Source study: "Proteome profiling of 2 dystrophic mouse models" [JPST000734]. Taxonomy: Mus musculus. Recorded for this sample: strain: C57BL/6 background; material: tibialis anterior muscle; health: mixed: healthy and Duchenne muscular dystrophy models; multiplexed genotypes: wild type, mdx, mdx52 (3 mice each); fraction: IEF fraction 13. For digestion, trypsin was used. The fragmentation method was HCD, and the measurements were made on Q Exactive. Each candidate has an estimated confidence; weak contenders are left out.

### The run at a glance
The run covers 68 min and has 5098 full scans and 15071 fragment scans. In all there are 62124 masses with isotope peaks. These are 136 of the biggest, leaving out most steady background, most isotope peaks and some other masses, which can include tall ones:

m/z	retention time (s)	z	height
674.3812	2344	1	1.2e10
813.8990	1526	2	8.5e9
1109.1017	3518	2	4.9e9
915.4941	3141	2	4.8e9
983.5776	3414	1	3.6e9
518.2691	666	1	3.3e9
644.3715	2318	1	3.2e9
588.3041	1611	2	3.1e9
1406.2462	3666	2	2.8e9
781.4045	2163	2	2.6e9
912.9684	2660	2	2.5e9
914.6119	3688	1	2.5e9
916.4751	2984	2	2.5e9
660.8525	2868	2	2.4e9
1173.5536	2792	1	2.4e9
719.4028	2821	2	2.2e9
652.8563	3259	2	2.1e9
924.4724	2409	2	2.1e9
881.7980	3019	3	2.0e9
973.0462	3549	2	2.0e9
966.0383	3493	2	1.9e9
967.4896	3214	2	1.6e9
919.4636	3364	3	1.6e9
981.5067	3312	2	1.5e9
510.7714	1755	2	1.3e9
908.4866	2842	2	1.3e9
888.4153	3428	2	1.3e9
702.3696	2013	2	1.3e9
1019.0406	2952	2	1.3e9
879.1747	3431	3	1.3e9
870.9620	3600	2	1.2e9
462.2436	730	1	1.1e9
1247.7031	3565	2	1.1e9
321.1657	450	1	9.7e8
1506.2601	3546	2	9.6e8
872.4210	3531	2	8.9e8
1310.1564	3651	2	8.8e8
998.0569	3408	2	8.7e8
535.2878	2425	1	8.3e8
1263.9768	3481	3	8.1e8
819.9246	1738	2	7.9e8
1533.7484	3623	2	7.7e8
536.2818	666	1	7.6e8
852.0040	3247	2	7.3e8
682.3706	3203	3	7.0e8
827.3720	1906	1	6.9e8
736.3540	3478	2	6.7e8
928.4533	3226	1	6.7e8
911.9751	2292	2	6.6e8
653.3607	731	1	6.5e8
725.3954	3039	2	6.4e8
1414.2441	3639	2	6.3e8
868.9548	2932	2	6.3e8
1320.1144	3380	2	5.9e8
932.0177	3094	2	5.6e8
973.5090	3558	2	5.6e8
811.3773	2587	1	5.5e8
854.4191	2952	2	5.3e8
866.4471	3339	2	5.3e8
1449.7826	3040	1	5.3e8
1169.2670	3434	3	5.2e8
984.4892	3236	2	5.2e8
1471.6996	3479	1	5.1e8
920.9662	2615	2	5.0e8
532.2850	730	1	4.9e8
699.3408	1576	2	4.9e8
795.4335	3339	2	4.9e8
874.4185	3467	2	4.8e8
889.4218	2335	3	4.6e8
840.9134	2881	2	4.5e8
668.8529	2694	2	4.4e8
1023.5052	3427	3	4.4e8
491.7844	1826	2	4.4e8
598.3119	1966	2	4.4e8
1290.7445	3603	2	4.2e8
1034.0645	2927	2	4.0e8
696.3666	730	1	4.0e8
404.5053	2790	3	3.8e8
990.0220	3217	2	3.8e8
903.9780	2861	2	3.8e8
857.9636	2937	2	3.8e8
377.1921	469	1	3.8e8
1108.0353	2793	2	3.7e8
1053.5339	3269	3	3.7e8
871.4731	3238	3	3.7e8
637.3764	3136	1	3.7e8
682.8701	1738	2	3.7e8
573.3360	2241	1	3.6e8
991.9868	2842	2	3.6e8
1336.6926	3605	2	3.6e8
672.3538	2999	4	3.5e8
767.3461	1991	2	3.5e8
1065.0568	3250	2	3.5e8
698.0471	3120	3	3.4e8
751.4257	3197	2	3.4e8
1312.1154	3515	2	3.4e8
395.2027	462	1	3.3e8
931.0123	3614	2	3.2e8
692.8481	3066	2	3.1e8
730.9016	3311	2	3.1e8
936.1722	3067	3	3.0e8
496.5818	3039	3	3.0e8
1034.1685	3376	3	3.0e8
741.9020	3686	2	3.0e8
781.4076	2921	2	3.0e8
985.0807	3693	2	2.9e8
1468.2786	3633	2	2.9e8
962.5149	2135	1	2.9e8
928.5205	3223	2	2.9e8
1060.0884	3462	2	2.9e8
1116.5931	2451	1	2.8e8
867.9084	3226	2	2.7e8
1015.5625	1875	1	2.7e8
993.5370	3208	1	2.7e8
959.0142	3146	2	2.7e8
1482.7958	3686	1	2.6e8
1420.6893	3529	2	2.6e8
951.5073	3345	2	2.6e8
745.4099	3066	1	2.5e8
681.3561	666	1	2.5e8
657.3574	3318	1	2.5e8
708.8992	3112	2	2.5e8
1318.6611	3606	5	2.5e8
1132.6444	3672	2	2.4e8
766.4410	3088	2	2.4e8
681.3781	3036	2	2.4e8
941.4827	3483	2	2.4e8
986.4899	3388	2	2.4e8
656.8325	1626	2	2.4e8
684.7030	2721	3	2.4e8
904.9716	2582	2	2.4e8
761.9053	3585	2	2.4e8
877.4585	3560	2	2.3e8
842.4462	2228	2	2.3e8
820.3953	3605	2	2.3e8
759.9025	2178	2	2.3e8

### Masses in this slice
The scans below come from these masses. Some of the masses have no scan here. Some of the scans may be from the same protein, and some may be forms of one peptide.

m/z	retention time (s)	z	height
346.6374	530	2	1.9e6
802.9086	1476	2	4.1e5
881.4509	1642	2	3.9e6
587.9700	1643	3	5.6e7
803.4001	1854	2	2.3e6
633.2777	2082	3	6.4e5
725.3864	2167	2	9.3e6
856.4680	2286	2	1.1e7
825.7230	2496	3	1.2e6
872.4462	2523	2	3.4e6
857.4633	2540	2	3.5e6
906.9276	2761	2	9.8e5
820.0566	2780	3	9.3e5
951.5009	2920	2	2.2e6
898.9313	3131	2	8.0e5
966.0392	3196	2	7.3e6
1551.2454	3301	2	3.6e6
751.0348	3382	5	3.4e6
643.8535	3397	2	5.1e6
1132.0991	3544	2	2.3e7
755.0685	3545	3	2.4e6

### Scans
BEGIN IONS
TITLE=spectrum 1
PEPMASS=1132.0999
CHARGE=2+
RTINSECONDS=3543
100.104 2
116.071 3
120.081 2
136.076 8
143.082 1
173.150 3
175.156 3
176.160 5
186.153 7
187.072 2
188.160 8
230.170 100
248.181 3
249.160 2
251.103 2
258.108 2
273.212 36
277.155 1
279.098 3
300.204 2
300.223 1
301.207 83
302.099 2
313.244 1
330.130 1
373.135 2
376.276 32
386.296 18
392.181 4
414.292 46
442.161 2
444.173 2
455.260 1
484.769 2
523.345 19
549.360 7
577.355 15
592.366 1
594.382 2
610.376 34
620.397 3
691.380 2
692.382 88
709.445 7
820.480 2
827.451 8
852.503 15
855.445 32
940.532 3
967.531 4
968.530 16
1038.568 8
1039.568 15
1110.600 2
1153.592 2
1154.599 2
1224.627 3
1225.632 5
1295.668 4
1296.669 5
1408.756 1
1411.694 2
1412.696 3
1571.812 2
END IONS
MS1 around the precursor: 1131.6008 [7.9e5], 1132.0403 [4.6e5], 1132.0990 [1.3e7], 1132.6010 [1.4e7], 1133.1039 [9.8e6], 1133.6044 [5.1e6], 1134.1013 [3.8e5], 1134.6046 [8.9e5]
Hits: {"(tmt)-AIYDYIAADADE(me)VSFK(tmt)": "high"}
Peak labels: 120.081 immonium F | 136.076 immonium Y | 143.082 AA internal | 187.072 AD internal | 230.170 intact tag | 249.160 IY-28 internal | 251.103 YD-28 internal | 258.108 AAD internal | 273.212 a1 | 277.155 IY internal | 279.098 YD internal | 301.207 b1 | 302.099 DAD internal | 330.130 ADE(me) internal | 373.135 ADAD internal | 376.276 y1 | 386.296 a2 | 392.181 IYD internal | 414.292 b2 | 442.161 YDY internal | 523.345 y2 | 549.360 a3 | 577.355 b3 | 592.366 y3-18 | 610.376 y3 | 692.382 b4 | 709.445 y4 | 827.451 a5 | 852.503 y5 | 855.445 b5 | 940.532 a6 | 967.531 y6 | 968.530 b6 | 1038.568 y7 | 1039.568 b7 | 1110.600 b8 | 1153.592 y8 | 1154.599 y8+i | 1224.627 y9 | 1225.632 b9 | 1295.668 y10 | 1296.669 b10 | 1408.756 y11 | 1411.694 b11 | 1412.696 b11+i | 1571.812 y12

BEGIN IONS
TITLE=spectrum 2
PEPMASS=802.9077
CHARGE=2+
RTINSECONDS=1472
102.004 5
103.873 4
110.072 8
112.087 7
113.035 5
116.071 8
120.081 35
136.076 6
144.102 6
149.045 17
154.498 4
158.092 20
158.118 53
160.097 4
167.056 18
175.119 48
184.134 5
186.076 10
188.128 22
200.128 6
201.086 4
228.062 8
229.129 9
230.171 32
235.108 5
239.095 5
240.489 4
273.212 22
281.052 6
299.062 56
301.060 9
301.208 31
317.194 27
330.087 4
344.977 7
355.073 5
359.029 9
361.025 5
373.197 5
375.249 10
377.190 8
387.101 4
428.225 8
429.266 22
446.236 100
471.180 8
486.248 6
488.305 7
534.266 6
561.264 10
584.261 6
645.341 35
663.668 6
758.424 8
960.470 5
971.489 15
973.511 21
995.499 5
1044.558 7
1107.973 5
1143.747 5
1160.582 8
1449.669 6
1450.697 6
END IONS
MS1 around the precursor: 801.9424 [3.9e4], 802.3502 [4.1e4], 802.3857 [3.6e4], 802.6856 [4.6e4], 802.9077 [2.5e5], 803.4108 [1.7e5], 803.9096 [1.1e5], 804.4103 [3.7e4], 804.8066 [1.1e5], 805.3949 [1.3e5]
Hits: {"(tmt)-AQSELSGAADEAAR": "very high"}
Peak labels: 112.087 immonium R-17 | 158.092 y1-17 | 175.119 y1 | 201.086 EA internal | 229.129 y2-17 | 230.171 intact tag | 273.212 a1 | 301.208 b1 | 317.194 y3 | 428.225 y4-18 | 429.266 b2 | 446.236 y4 | 488.305 a3 | 561.264 y5 | 645.341 b4 | 758.424 b5 | 960.470 y10 | 973.511 b8 | 1044.558 b9

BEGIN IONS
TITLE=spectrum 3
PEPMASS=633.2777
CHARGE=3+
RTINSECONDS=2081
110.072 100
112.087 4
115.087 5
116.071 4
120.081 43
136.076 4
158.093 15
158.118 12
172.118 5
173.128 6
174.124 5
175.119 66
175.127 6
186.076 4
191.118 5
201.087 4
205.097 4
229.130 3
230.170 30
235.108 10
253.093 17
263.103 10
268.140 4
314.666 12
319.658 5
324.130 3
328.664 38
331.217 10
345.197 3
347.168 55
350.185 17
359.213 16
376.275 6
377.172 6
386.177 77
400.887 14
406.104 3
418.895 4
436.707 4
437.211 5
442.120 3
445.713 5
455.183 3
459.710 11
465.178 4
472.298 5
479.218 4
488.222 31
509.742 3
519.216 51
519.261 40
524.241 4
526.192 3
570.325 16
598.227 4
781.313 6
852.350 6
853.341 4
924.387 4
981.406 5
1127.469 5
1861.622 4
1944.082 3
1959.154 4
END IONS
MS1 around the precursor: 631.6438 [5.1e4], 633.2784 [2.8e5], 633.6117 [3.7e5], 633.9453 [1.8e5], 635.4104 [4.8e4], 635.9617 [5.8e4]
Hits: not identified

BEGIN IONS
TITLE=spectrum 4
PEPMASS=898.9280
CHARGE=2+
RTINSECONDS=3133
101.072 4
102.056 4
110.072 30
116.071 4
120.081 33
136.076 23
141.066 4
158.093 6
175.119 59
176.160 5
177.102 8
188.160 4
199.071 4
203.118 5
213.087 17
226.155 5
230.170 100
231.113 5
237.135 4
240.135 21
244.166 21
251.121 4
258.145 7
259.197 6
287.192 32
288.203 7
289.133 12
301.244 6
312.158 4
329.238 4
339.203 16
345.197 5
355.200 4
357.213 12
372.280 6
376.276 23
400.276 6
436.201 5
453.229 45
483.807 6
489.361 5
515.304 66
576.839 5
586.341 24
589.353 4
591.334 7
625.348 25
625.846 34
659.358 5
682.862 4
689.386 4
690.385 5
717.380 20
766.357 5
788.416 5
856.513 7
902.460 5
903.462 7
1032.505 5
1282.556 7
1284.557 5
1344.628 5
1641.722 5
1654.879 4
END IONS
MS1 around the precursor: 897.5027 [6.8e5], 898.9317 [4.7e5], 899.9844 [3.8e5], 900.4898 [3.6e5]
Hits: {"(tmt)-GLN(deam)AMANETPDFMR": "very high"}
Peak labels: 102.056 immonium E | 120.081 immonium F | 158.093 y1-17 | 175.119 y1 | 213.087 PD internal | 230.170 intact tag | 259.197 a1 | 287.192 b1 | 289.133 y2-17 | 372.280 a2 | 400.276 b2 | 436.201 y3-17 | 453.229 y3 | 515.304 b3 | 586.341 b4 | 689.386 a5 | 717.380 b5 | 766.357 y6 | 788.416 b6 | 902.460 b7 | 1282.556 y11 | 1344.628 b11

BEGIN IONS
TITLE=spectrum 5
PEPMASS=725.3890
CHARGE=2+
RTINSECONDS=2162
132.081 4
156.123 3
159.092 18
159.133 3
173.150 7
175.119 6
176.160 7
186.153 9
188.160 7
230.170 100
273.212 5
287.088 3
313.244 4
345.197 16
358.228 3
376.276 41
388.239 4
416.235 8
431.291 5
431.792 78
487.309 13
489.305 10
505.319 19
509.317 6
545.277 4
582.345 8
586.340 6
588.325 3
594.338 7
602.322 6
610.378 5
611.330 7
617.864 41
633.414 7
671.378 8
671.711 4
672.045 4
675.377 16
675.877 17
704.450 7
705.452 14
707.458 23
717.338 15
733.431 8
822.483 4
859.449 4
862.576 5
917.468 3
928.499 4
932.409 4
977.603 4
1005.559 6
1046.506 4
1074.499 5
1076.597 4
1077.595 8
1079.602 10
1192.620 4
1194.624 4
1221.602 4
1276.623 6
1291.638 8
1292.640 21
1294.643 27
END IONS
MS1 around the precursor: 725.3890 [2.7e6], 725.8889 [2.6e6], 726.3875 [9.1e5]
Hits: {"(tmt)-DAWDK(succ)EK(tmt)": "high"}
Peak labels: 159.092 immonium W | 230.170 intact tag | 345.197 b1 | 376.276 y1 | 388.239 a2 | 416.235 b2 | 487.309 y2-18 | 505.319 y2 | 717.338 b4 | 733.431 y3 | 1046.506 a6 | 1074.499 b6

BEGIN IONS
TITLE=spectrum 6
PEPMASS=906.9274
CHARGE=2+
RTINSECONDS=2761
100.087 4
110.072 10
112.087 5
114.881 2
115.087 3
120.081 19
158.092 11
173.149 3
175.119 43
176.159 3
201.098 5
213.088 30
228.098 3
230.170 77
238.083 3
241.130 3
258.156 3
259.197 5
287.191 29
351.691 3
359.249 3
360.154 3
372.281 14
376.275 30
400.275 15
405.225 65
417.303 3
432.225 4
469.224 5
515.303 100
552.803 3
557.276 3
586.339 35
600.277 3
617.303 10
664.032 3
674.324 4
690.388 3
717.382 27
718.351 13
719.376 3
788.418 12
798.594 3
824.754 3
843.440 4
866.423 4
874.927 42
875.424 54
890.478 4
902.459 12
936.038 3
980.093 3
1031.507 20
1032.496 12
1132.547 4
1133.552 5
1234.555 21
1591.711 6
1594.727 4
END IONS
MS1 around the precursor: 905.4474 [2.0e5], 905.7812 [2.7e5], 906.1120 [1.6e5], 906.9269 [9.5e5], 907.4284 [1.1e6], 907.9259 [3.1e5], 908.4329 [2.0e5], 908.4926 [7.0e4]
Compared with scan 4, the neutral mass is about 16.00 Da heavier. Recurring here: scan 4's b1, b2, b3, b4, b5, b6, b7 and y1. Moved by the same mass: scan 4's y3 to 469.224.
Hits: {"(tmt)-GLN(deam)AMANETPDFM(ox)R": "very high"}
Peak labels: 112.087 immonium R-17 | 120.081 immonium F | 158.092 y1-17 | 175.119 y1 | 213.088 PD internal | 230.170 intact tag | 258.156 y2-64 | 259.197 a1 | 287.191 b1 | 360.154 PDF internal | 372.281 a2 | 400.275 b2 | 405.225 y3-64 | 469.224 y3 | 515.303 b3 | 586.339 b4 | 617.303 y5-64 | 717.382 b5 | 718.351 y6-64 | 788.418 b6 | 874.927 precursor-64(2+) | 875.424 precursor-64(2+)+i | 902.459 b7 | 1031.507 b8 | 1132.547 b9 | 1133.552 b9+i | 1234.555 y11-64

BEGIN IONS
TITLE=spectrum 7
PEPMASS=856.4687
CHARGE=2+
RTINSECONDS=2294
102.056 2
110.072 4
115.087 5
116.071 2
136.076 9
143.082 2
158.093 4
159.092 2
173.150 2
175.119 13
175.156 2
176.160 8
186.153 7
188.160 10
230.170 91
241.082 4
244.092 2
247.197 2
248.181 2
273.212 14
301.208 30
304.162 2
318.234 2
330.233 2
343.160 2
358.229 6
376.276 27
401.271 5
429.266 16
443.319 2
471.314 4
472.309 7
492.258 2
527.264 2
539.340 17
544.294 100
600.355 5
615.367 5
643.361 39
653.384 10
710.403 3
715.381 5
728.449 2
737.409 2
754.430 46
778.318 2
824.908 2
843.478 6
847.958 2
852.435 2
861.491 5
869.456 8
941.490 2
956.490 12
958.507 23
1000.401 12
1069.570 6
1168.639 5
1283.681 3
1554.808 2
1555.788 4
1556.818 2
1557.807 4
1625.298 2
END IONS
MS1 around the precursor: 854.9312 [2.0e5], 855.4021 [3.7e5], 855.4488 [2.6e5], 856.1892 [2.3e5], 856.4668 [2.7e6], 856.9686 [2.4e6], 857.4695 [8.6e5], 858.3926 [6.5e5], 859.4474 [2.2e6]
Hits: {"(tmt)-AQDVISN(deam)TNYK(tmt)": "very high"}
Peak labels: 136.076 immonium Y | 230.170 intact tag | 244.092 QD internal | 273.212 a1 | 301.208 b1 | 343.160 QDV internal | 376.276 y1 | 401.271 a2 | 429.266 b2 | 527.264 b3-17 | 539.340 y2 | 544.294 b3 | 615.367 a4 | 643.361 b4 | 653.384 y3 | 737.409 y4-17 | 754.430 y4 | 843.478 b6 | 847.958 precursor-17(2+) | 852.435 y5-17 | 869.456 y5 | 956.490 y6 | 958.507 b7 | 1069.570 y7 | 1168.639 y8

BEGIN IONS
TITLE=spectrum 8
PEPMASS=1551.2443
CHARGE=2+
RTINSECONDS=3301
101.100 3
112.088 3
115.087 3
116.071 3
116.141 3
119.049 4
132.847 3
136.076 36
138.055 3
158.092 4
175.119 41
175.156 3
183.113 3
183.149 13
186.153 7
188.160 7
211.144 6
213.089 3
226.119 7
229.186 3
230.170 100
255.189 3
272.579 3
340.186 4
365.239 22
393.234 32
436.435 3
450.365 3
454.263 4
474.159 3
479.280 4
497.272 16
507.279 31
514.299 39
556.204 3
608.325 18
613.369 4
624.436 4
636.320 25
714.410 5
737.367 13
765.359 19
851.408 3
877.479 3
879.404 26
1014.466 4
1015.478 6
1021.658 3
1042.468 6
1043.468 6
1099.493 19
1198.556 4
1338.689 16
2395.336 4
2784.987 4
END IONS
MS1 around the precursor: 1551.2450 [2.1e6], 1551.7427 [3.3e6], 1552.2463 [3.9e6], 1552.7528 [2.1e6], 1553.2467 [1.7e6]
Hits: {"(tmt)-YNEENYGVVSTYDSSLSSYTVPLER": "very high"}
Peak labels: 112.088 immonium R-17 | 136.076 immonium Y | 158.092 y1-17 | 175.119 y1 | 183.149 PL-28 internal | 211.144 PL internal | 230.170 intact tag | 340.186 PLE internal | 365.239 a1 | 393.234 b1 | 479.280 a2 | 497.272 y4-17 | 507.279 b2 | 514.299 y4 | 608.325 a3 | 613.369 y5 | 636.320 b3 | 714.410 y6 | 737.367 a4 | 765.359 b4 | 851.408 a5 | 877.479 y7 | 879.404 b5 | 1042.468 b6 | 1043.468 b6+i | 1099.493 b7 | 1198.556 b8 | 1338.689 y12

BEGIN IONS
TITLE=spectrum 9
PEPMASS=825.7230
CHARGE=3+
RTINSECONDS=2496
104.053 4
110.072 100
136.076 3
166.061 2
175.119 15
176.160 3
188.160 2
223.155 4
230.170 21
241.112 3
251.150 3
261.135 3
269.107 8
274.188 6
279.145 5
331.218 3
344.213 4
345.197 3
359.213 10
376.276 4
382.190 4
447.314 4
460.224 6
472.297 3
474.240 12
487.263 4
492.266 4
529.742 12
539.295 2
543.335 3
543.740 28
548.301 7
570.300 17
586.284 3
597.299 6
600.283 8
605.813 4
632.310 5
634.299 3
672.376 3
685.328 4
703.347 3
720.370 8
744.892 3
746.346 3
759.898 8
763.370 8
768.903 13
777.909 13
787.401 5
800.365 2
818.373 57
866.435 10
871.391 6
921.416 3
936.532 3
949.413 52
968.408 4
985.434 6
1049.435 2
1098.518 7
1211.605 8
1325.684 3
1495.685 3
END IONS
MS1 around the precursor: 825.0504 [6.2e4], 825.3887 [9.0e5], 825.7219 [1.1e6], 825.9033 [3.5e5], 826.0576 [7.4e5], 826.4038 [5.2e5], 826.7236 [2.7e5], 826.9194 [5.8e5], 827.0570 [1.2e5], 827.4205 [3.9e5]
Hits: {"(tmt)-EDGTADMHIIINGEDM(ox)GPSAR picked at isotope +1": "very high"}
Peak labels: 104.053 immonium M | 110.072 immonium H | 175.119 y1 | 223.155 HI-28 internal | 230.170 intact tag | 241.112 MH-28 internal | 251.150 HI internal | 269.107 MH internal | 331.218 a1 | 359.213 b1 | 382.190 MHI internal | 474.240 b2 | 487.263 y5 | 543.740 b8(2+) | 570.300 y6-64 | 600.283 b9(2+) | 632.310 b4 | 634.299 y6 | 685.328 y7-64 | 703.347 b5 | 763.370 y14(2+) | 800.365 b6-18 | 818.373 b6 | 871.391 y9-64 | 921.416 a7 | 949.413 b7 | 985.434 y10-64 | 1049.435 y10 | 1098.518 y11-64 | 1211.605 y12-64

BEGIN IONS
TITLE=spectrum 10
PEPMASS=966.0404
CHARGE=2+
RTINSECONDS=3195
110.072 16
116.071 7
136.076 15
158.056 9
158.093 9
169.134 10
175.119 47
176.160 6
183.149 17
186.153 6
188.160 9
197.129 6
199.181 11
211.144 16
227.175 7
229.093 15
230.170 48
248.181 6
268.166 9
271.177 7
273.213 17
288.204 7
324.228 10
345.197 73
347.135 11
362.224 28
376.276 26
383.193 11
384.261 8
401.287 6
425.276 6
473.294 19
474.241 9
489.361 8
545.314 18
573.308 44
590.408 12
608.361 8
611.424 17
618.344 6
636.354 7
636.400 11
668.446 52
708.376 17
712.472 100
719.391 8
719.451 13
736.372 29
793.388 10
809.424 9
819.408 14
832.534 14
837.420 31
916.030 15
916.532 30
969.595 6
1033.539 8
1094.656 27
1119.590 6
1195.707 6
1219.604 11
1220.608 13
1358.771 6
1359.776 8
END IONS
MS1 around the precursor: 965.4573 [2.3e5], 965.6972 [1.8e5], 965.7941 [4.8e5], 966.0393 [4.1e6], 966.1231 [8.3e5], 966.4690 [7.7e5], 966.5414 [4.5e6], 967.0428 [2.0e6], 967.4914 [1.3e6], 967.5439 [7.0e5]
Hits: {"(tmt)-DK(succ)YTPVADTPILIR": "high"}
Peak labels: 136.076 immonium Y | 158.093 y1-17 | 169.134 PV-28 internal | 175.119 y1 | 183.149 PI-28 internal | 197.129 PV internal | 199.181 IL-28 internal | 211.144 PI internal | 227.175 IL internal | 230.170 intact tag | 268.166 PVA internal | 271.177 y2-17 | 288.204 y2 | 324.228 PIL internal | 345.197 b1 | 383.193 PVAD internal | 384.261 y3-17 | 401.287 y3 | 425.276 TPIL internal | 545.314 a2 | 573.308 b2 | 611.424 y5 | 708.376 a3 | 712.472 y6 | 736.372 b3 | 809.424 a4 | 819.408 b4-18 | 837.420 b4 | 1033.539 b6 | 1094.656 y10 | 1195.707 y11 | 1219.604 b8 | 1220.608 b8+i | 1358.771 y12 | 1359.776 y12+i

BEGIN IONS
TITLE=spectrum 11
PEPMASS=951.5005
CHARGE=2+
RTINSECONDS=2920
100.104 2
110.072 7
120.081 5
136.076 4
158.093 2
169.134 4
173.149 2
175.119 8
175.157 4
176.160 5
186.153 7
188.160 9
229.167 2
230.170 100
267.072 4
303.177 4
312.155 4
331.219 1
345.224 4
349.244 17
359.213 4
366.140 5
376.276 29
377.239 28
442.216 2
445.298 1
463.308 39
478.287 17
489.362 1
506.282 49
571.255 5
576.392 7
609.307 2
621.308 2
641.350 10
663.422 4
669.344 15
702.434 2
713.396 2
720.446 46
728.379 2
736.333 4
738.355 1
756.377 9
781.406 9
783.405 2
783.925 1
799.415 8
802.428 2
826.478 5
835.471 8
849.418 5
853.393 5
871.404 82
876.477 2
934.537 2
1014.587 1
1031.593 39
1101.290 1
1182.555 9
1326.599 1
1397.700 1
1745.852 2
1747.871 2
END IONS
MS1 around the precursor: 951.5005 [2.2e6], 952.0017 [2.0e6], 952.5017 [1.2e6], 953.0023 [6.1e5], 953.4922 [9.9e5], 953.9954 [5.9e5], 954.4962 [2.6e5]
Hits: {"(tmt)-FEYSDPVDGSISK(tmt)": "very high"}
Peak labels: 120.081 immonium F | 136.076 immonium Y | 230.170 intact tag | 312.155 DPV internal | 349.244 a1 | 376.276 y1 | 377.239 b1 | 445.298 y2-18 | 463.308 y2 | 478.287 a2 | 506.282 b2 | 576.392 y3 | 641.350 a3 | 663.422 y4 | 669.344 b3 | 702.434 y5-18 | 720.446 y5 | 728.379 a4 | 756.377 b4 | 835.471 y6 | 853.393 b5-18 | 871.404 b5 | 934.537 y7 | 1031.593 y8 | 1182.555 b8 | 1326.599 b10

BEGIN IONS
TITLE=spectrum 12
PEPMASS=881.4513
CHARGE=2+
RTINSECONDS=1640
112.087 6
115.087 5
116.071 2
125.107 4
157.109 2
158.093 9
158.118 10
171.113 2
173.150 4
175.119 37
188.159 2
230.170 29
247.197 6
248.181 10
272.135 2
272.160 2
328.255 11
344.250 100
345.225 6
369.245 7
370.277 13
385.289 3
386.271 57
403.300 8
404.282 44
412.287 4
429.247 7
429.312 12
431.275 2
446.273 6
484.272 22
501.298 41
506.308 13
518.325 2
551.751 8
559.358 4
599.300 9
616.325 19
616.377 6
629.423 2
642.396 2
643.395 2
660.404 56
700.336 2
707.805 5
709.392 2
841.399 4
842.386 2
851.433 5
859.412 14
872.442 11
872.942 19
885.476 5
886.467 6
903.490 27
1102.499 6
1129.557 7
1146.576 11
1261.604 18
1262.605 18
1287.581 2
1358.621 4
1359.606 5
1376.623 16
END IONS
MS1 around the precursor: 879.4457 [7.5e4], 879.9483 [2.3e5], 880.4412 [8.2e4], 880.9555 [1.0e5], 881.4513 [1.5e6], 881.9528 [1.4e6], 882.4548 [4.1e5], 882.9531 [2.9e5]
Hits: {"(tmt)-RN(deam)DQDQDTITGLR": "very high"}
Peak labels: 112.087 immonium R-17 | 157.109 y1-18 | 158.093 y1-17 | 171.113 GL internal | 175.119 y1 | 230.170 intact tag | 272.160 ITG internal | 345.225 y3 | 386.271 b1 | 429.247 y4-17 | 446.273 y4 | 484.272 b2-17 | 501.298 b2 | 551.751 b7(2+) | 559.358 y5 | 599.300 b3-17 | 616.325 b3 | 642.396 y6-18 | 660.404 y6 | 700.336 b10-18(2+) | 841.399 b5-18 | 842.386 b5-17 | 859.412 b5 | 872.442 precursor-18(2+) | 872.942 precursor-17(2+) | 885.476 y8-18 | 886.467 y8-17 | 903.490 y8 | 1102.499 b7 | 1129.557 y10-17 | 1146.576 y10 | 1261.604 y11 | 1262.605 y11+i | 1358.621 y12-18 | 1359.606 y12-17 | 1376.623 y12

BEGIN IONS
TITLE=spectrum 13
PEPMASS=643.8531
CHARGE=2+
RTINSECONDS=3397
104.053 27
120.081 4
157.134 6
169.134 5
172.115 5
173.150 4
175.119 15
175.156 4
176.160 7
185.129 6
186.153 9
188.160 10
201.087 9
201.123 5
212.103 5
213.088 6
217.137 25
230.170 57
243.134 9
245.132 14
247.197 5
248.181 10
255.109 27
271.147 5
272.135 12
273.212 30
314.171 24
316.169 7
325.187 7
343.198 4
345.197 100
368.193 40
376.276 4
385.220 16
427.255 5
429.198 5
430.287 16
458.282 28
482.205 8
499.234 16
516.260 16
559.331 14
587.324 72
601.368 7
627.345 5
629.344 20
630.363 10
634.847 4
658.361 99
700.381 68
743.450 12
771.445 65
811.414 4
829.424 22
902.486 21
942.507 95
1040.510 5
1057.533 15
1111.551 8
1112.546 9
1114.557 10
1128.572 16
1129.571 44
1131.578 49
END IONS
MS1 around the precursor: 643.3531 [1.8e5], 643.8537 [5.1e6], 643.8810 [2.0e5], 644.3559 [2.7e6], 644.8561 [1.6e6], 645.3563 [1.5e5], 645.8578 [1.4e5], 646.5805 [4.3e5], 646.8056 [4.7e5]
Hits: {"(tmt)-DLEALMLD(-h2o)R": "high"}
Peak labels: 104.053 immonium M | 157.134 AL-28 internal | 175.119 y1 | 185.129 AL internal | 201.087 EA internal | 217.137 LM-28 internal | 230.170 intact tag | 243.134 LE internal | 245.132 LM internal | 255.109 y2-17 | 272.135 y2 | 314.171 LEA internal | 316.169 ALM internal | 345.197 b1 | 368.193 y3-17 | 385.220 y3 | 427.255 LEAL internal | 430.287 a2 | 458.282 b2 | 499.234 y4-17 | 516.260 y4 | 559.331 a3 | 587.324 b3 | 629.344 y5 | 630.363 a4 | 634.847 precursor-18(2+) | 658.361 b4 | 700.381 y6 | 743.450 a5 | 771.445 b5 | 811.414 y7-18 | 829.424 y7 | 902.486 b6 | 942.507 y8

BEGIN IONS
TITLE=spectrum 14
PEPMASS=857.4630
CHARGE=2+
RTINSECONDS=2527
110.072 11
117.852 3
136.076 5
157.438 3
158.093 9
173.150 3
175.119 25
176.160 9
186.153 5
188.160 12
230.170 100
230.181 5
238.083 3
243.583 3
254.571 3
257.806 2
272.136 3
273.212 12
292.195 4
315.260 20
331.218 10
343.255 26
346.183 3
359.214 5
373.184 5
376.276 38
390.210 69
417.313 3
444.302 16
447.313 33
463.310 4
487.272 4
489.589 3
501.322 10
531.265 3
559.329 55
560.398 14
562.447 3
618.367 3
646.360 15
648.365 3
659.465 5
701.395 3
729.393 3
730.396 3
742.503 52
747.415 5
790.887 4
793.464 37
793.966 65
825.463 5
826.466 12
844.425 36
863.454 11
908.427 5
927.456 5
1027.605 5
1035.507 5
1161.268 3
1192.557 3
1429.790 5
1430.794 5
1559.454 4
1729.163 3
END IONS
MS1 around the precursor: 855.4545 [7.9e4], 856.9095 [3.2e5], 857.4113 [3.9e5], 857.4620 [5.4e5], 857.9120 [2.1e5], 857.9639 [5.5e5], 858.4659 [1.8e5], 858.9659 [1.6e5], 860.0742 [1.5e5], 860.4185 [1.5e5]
Hits: {"(tmt)-LTDSM(ox)DM(ox)VLAK(tmt)": "very high"}
Peak labels: 230.170 intact tag | 315.260 a1 | 343.255 b1 | 376.276 y1 | 444.302 b2 | 447.313 y2 | 559.329 b3 | 560.398 y3 | 618.367 a4 | 646.360 b4 | 659.465 y4 | 742.503 y5-64 | 825.463 precursor-64(2+) | 844.425 b6-64 | 908.427 b6

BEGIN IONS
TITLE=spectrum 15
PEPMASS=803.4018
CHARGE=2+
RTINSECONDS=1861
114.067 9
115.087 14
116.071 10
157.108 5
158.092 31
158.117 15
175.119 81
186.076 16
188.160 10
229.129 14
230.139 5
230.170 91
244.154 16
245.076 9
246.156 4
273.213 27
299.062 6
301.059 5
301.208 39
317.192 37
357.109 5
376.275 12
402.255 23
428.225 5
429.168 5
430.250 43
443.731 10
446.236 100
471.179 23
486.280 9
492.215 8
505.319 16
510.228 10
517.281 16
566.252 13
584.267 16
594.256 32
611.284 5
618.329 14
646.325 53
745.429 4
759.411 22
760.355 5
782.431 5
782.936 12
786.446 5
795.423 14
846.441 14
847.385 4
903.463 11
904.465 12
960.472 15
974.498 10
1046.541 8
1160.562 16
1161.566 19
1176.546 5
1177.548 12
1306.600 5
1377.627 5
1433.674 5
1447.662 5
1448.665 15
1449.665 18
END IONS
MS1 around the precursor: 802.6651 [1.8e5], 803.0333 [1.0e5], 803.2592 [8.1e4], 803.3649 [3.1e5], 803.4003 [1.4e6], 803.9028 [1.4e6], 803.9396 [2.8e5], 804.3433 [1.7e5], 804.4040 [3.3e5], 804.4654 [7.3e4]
Against scan 2, this peptide measures about 0.99 Da heavier. Shared peaks include that scan's b1, y1, y3, y4 and y10. Moved by the same mass: that scan's b2 to 430.250, b4 to 646.325, b5 to 759.411, b8 to 974.498.
Hits: {"(tmt)-AQ(deam)SELSGAADEAAR": "very high"}
Peak labels: 157.108 y1-18 | 158.092 y1-17 | 175.119 y1 | 229.129 y2-17 | 230.170 intact tag | 245.076 DE internal | 246.156 y2 | 273.213 a1 | 301.208 b1 | 317.192 y3 | 402.255 a2 | 428.225 y4-18 | 430.250 b2 | 446.236 y4 | 517.281 b3 | 618.329 a4 | 646.325 b4 | 759.411 b5 | 760.355 y8 | 846.441 b6 | 847.385 y9 | 903.463 b7 | 904.465 b7+i | 960.472 y10 | 974.498 b8 | 1160.562 b10 | 1161.566 b10+i | 1176.546 y12

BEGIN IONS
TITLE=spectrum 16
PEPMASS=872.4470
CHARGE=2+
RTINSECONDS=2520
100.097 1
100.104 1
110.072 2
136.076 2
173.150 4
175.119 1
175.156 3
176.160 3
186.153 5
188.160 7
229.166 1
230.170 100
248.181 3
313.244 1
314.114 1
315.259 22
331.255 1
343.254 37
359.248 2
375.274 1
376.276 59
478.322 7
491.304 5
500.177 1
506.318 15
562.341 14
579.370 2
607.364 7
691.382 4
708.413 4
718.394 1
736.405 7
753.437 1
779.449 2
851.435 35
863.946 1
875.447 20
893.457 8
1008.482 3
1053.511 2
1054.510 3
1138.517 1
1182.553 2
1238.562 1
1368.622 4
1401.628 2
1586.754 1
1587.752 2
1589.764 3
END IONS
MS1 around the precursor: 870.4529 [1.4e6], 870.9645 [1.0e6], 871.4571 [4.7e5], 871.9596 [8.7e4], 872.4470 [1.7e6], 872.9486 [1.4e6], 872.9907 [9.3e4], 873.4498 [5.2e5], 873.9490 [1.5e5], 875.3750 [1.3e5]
Hits: {"(tmt)-LYTEDW(ox)EADK(tmt)": "high"}
Peak labels: 136.076 immonium Y | 230.170 intact tag | 315.259 a1 | 343.254 b1 | 359.248 y1-17 | 376.276 y1 | 478.322 a2 | 491.304 y2 | 506.318 b2 | 562.341 y3 | 579.370 a3 | 607.364 b3 | 691.382 y4 | 708.413 a4 | 718.394 b4-18 | 736.405 b4 | 851.435 b5 | 875.447 y5-18 | 893.457 y5 | 1008.482 y6 | 1053.511 b6 | 1054.510 b6+i | 1182.553 b7 | 1368.622 b9 | 1401.628 y9

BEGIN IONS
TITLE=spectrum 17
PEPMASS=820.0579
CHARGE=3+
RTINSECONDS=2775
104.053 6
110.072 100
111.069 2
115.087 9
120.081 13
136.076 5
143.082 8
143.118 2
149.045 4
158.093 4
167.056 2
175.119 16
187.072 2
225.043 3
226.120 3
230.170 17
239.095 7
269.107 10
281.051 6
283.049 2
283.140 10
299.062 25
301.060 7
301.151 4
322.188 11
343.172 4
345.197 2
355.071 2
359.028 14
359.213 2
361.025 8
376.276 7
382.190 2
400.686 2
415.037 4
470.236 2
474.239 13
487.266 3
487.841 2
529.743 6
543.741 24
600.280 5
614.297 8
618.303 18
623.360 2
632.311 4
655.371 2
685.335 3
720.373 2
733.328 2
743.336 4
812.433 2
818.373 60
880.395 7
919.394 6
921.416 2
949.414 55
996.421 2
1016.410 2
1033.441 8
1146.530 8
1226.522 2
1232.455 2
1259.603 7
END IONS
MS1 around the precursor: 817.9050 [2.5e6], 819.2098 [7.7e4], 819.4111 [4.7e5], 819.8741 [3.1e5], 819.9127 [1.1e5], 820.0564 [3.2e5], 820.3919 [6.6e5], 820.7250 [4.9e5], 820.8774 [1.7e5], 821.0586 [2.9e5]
Hits: {"(tmt)-EDGTADMHIIINGEDMGPSAR": "very high"}
Peak labels: 104.053 immonium M | 110.072 immonium H | 158.093 y1-17 | 175.119 y1 | 187.072 AD internal | 230.170 intact tag | 269.107 MH internal | 359.213 b1 | 382.190 MHI internal | 470.236 y5-17 | 474.239 b2 | 487.266 y5 | 543.741 b8(2+) | 600.280 b9(2+) | 614.297 b4-18 | 618.303 y6 | 632.311 b4 | 685.335 b5-18 | 733.328 y7 | 818.373 b6 | 919.394 y9 | 921.416 a7 | 949.414 b7 | 1016.410 y10-17 | 1033.441 y10 | 1146.530 y11 | 1259.603 y12

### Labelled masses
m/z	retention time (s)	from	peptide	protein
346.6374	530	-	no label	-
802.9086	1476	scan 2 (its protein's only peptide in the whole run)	(tmt)-AQSELSGAADEAAR	Atp5f1d (rests on one peptide)
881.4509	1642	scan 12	(tmt)-RN(deam)DQDQDTITGLR	Neb
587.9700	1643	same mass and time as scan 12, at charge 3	(tmt)-RN(deam)DQDQDTITGLR	Neb
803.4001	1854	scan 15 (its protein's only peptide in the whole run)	(tmt)-AQ(deam)SELSGAADEAAR	Atp5f1d (rests on one peptide)
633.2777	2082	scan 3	no label	-
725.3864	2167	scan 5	(tmt)-DAWDK(succ)EK(tmt)	Neb
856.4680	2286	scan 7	(tmt)-AQDVISN(deam)TNYK(tmt)	Neb
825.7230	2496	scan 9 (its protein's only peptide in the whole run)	(tmt)-EDGTADMHIIINGEDM(ox)GPSAR picked at isotope +1	Neurl2 (rests on one peptide)
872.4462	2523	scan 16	(tmt)-LYTEDW(ox)EADK(tmt)	Neb
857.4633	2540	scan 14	(tmt)-LTDSM(ox)DM(ox)VLAK(tmt)	Neb
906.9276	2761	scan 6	(tmt)-GLN(deam)AMANETPDFM(ox)R	Neb
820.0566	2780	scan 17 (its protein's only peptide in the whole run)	(tmt)-EDGTADMHIIINGEDMGPSAR	Neurl2 (rests on one peptide)
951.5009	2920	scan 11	(tmt)-FEYSDPVDGSISK(tmt)	Pgm1
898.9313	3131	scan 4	(tmt)-GLN(deam)AMANETPDFMR	Neb
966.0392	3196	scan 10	(tmt)-DK(succ)YTPVADTPILIR	Neb
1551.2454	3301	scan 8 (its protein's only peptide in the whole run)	(tmt)-YNEENYGVVSTYDSSLSSYTVPLER	Atxn2 (rests on one peptide)
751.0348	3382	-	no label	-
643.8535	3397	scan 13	(tmt)-DLEALMLD(-h2o)R	Pgm1
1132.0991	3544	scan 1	(tmt)-AIYDYIAADADE(me)VSFK(tmt)	Neb
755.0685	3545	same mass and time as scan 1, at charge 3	(tmt)-AIYDYIAADADE(me)VSFK(tmt)	Neb

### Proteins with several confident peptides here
- Scans 1, 4, 5, 6, 7, 10, 12, 14 and 16: 8 peptides of Nebulin (Neb, A0A571BF58). These scans cover residues 201-210, 1147-1157, 2211-2221, 4421-4427, 5964-5977, 6782-6795, 7339-7351 and 7471-7486 of its 7523 residues.
- Scans 11 and 13: 2 peptides of Phosphoglucomutase-1 (Pgm1, Q9D0F9). These scans cover residues 444-452 and 474-486 of its 562 residues.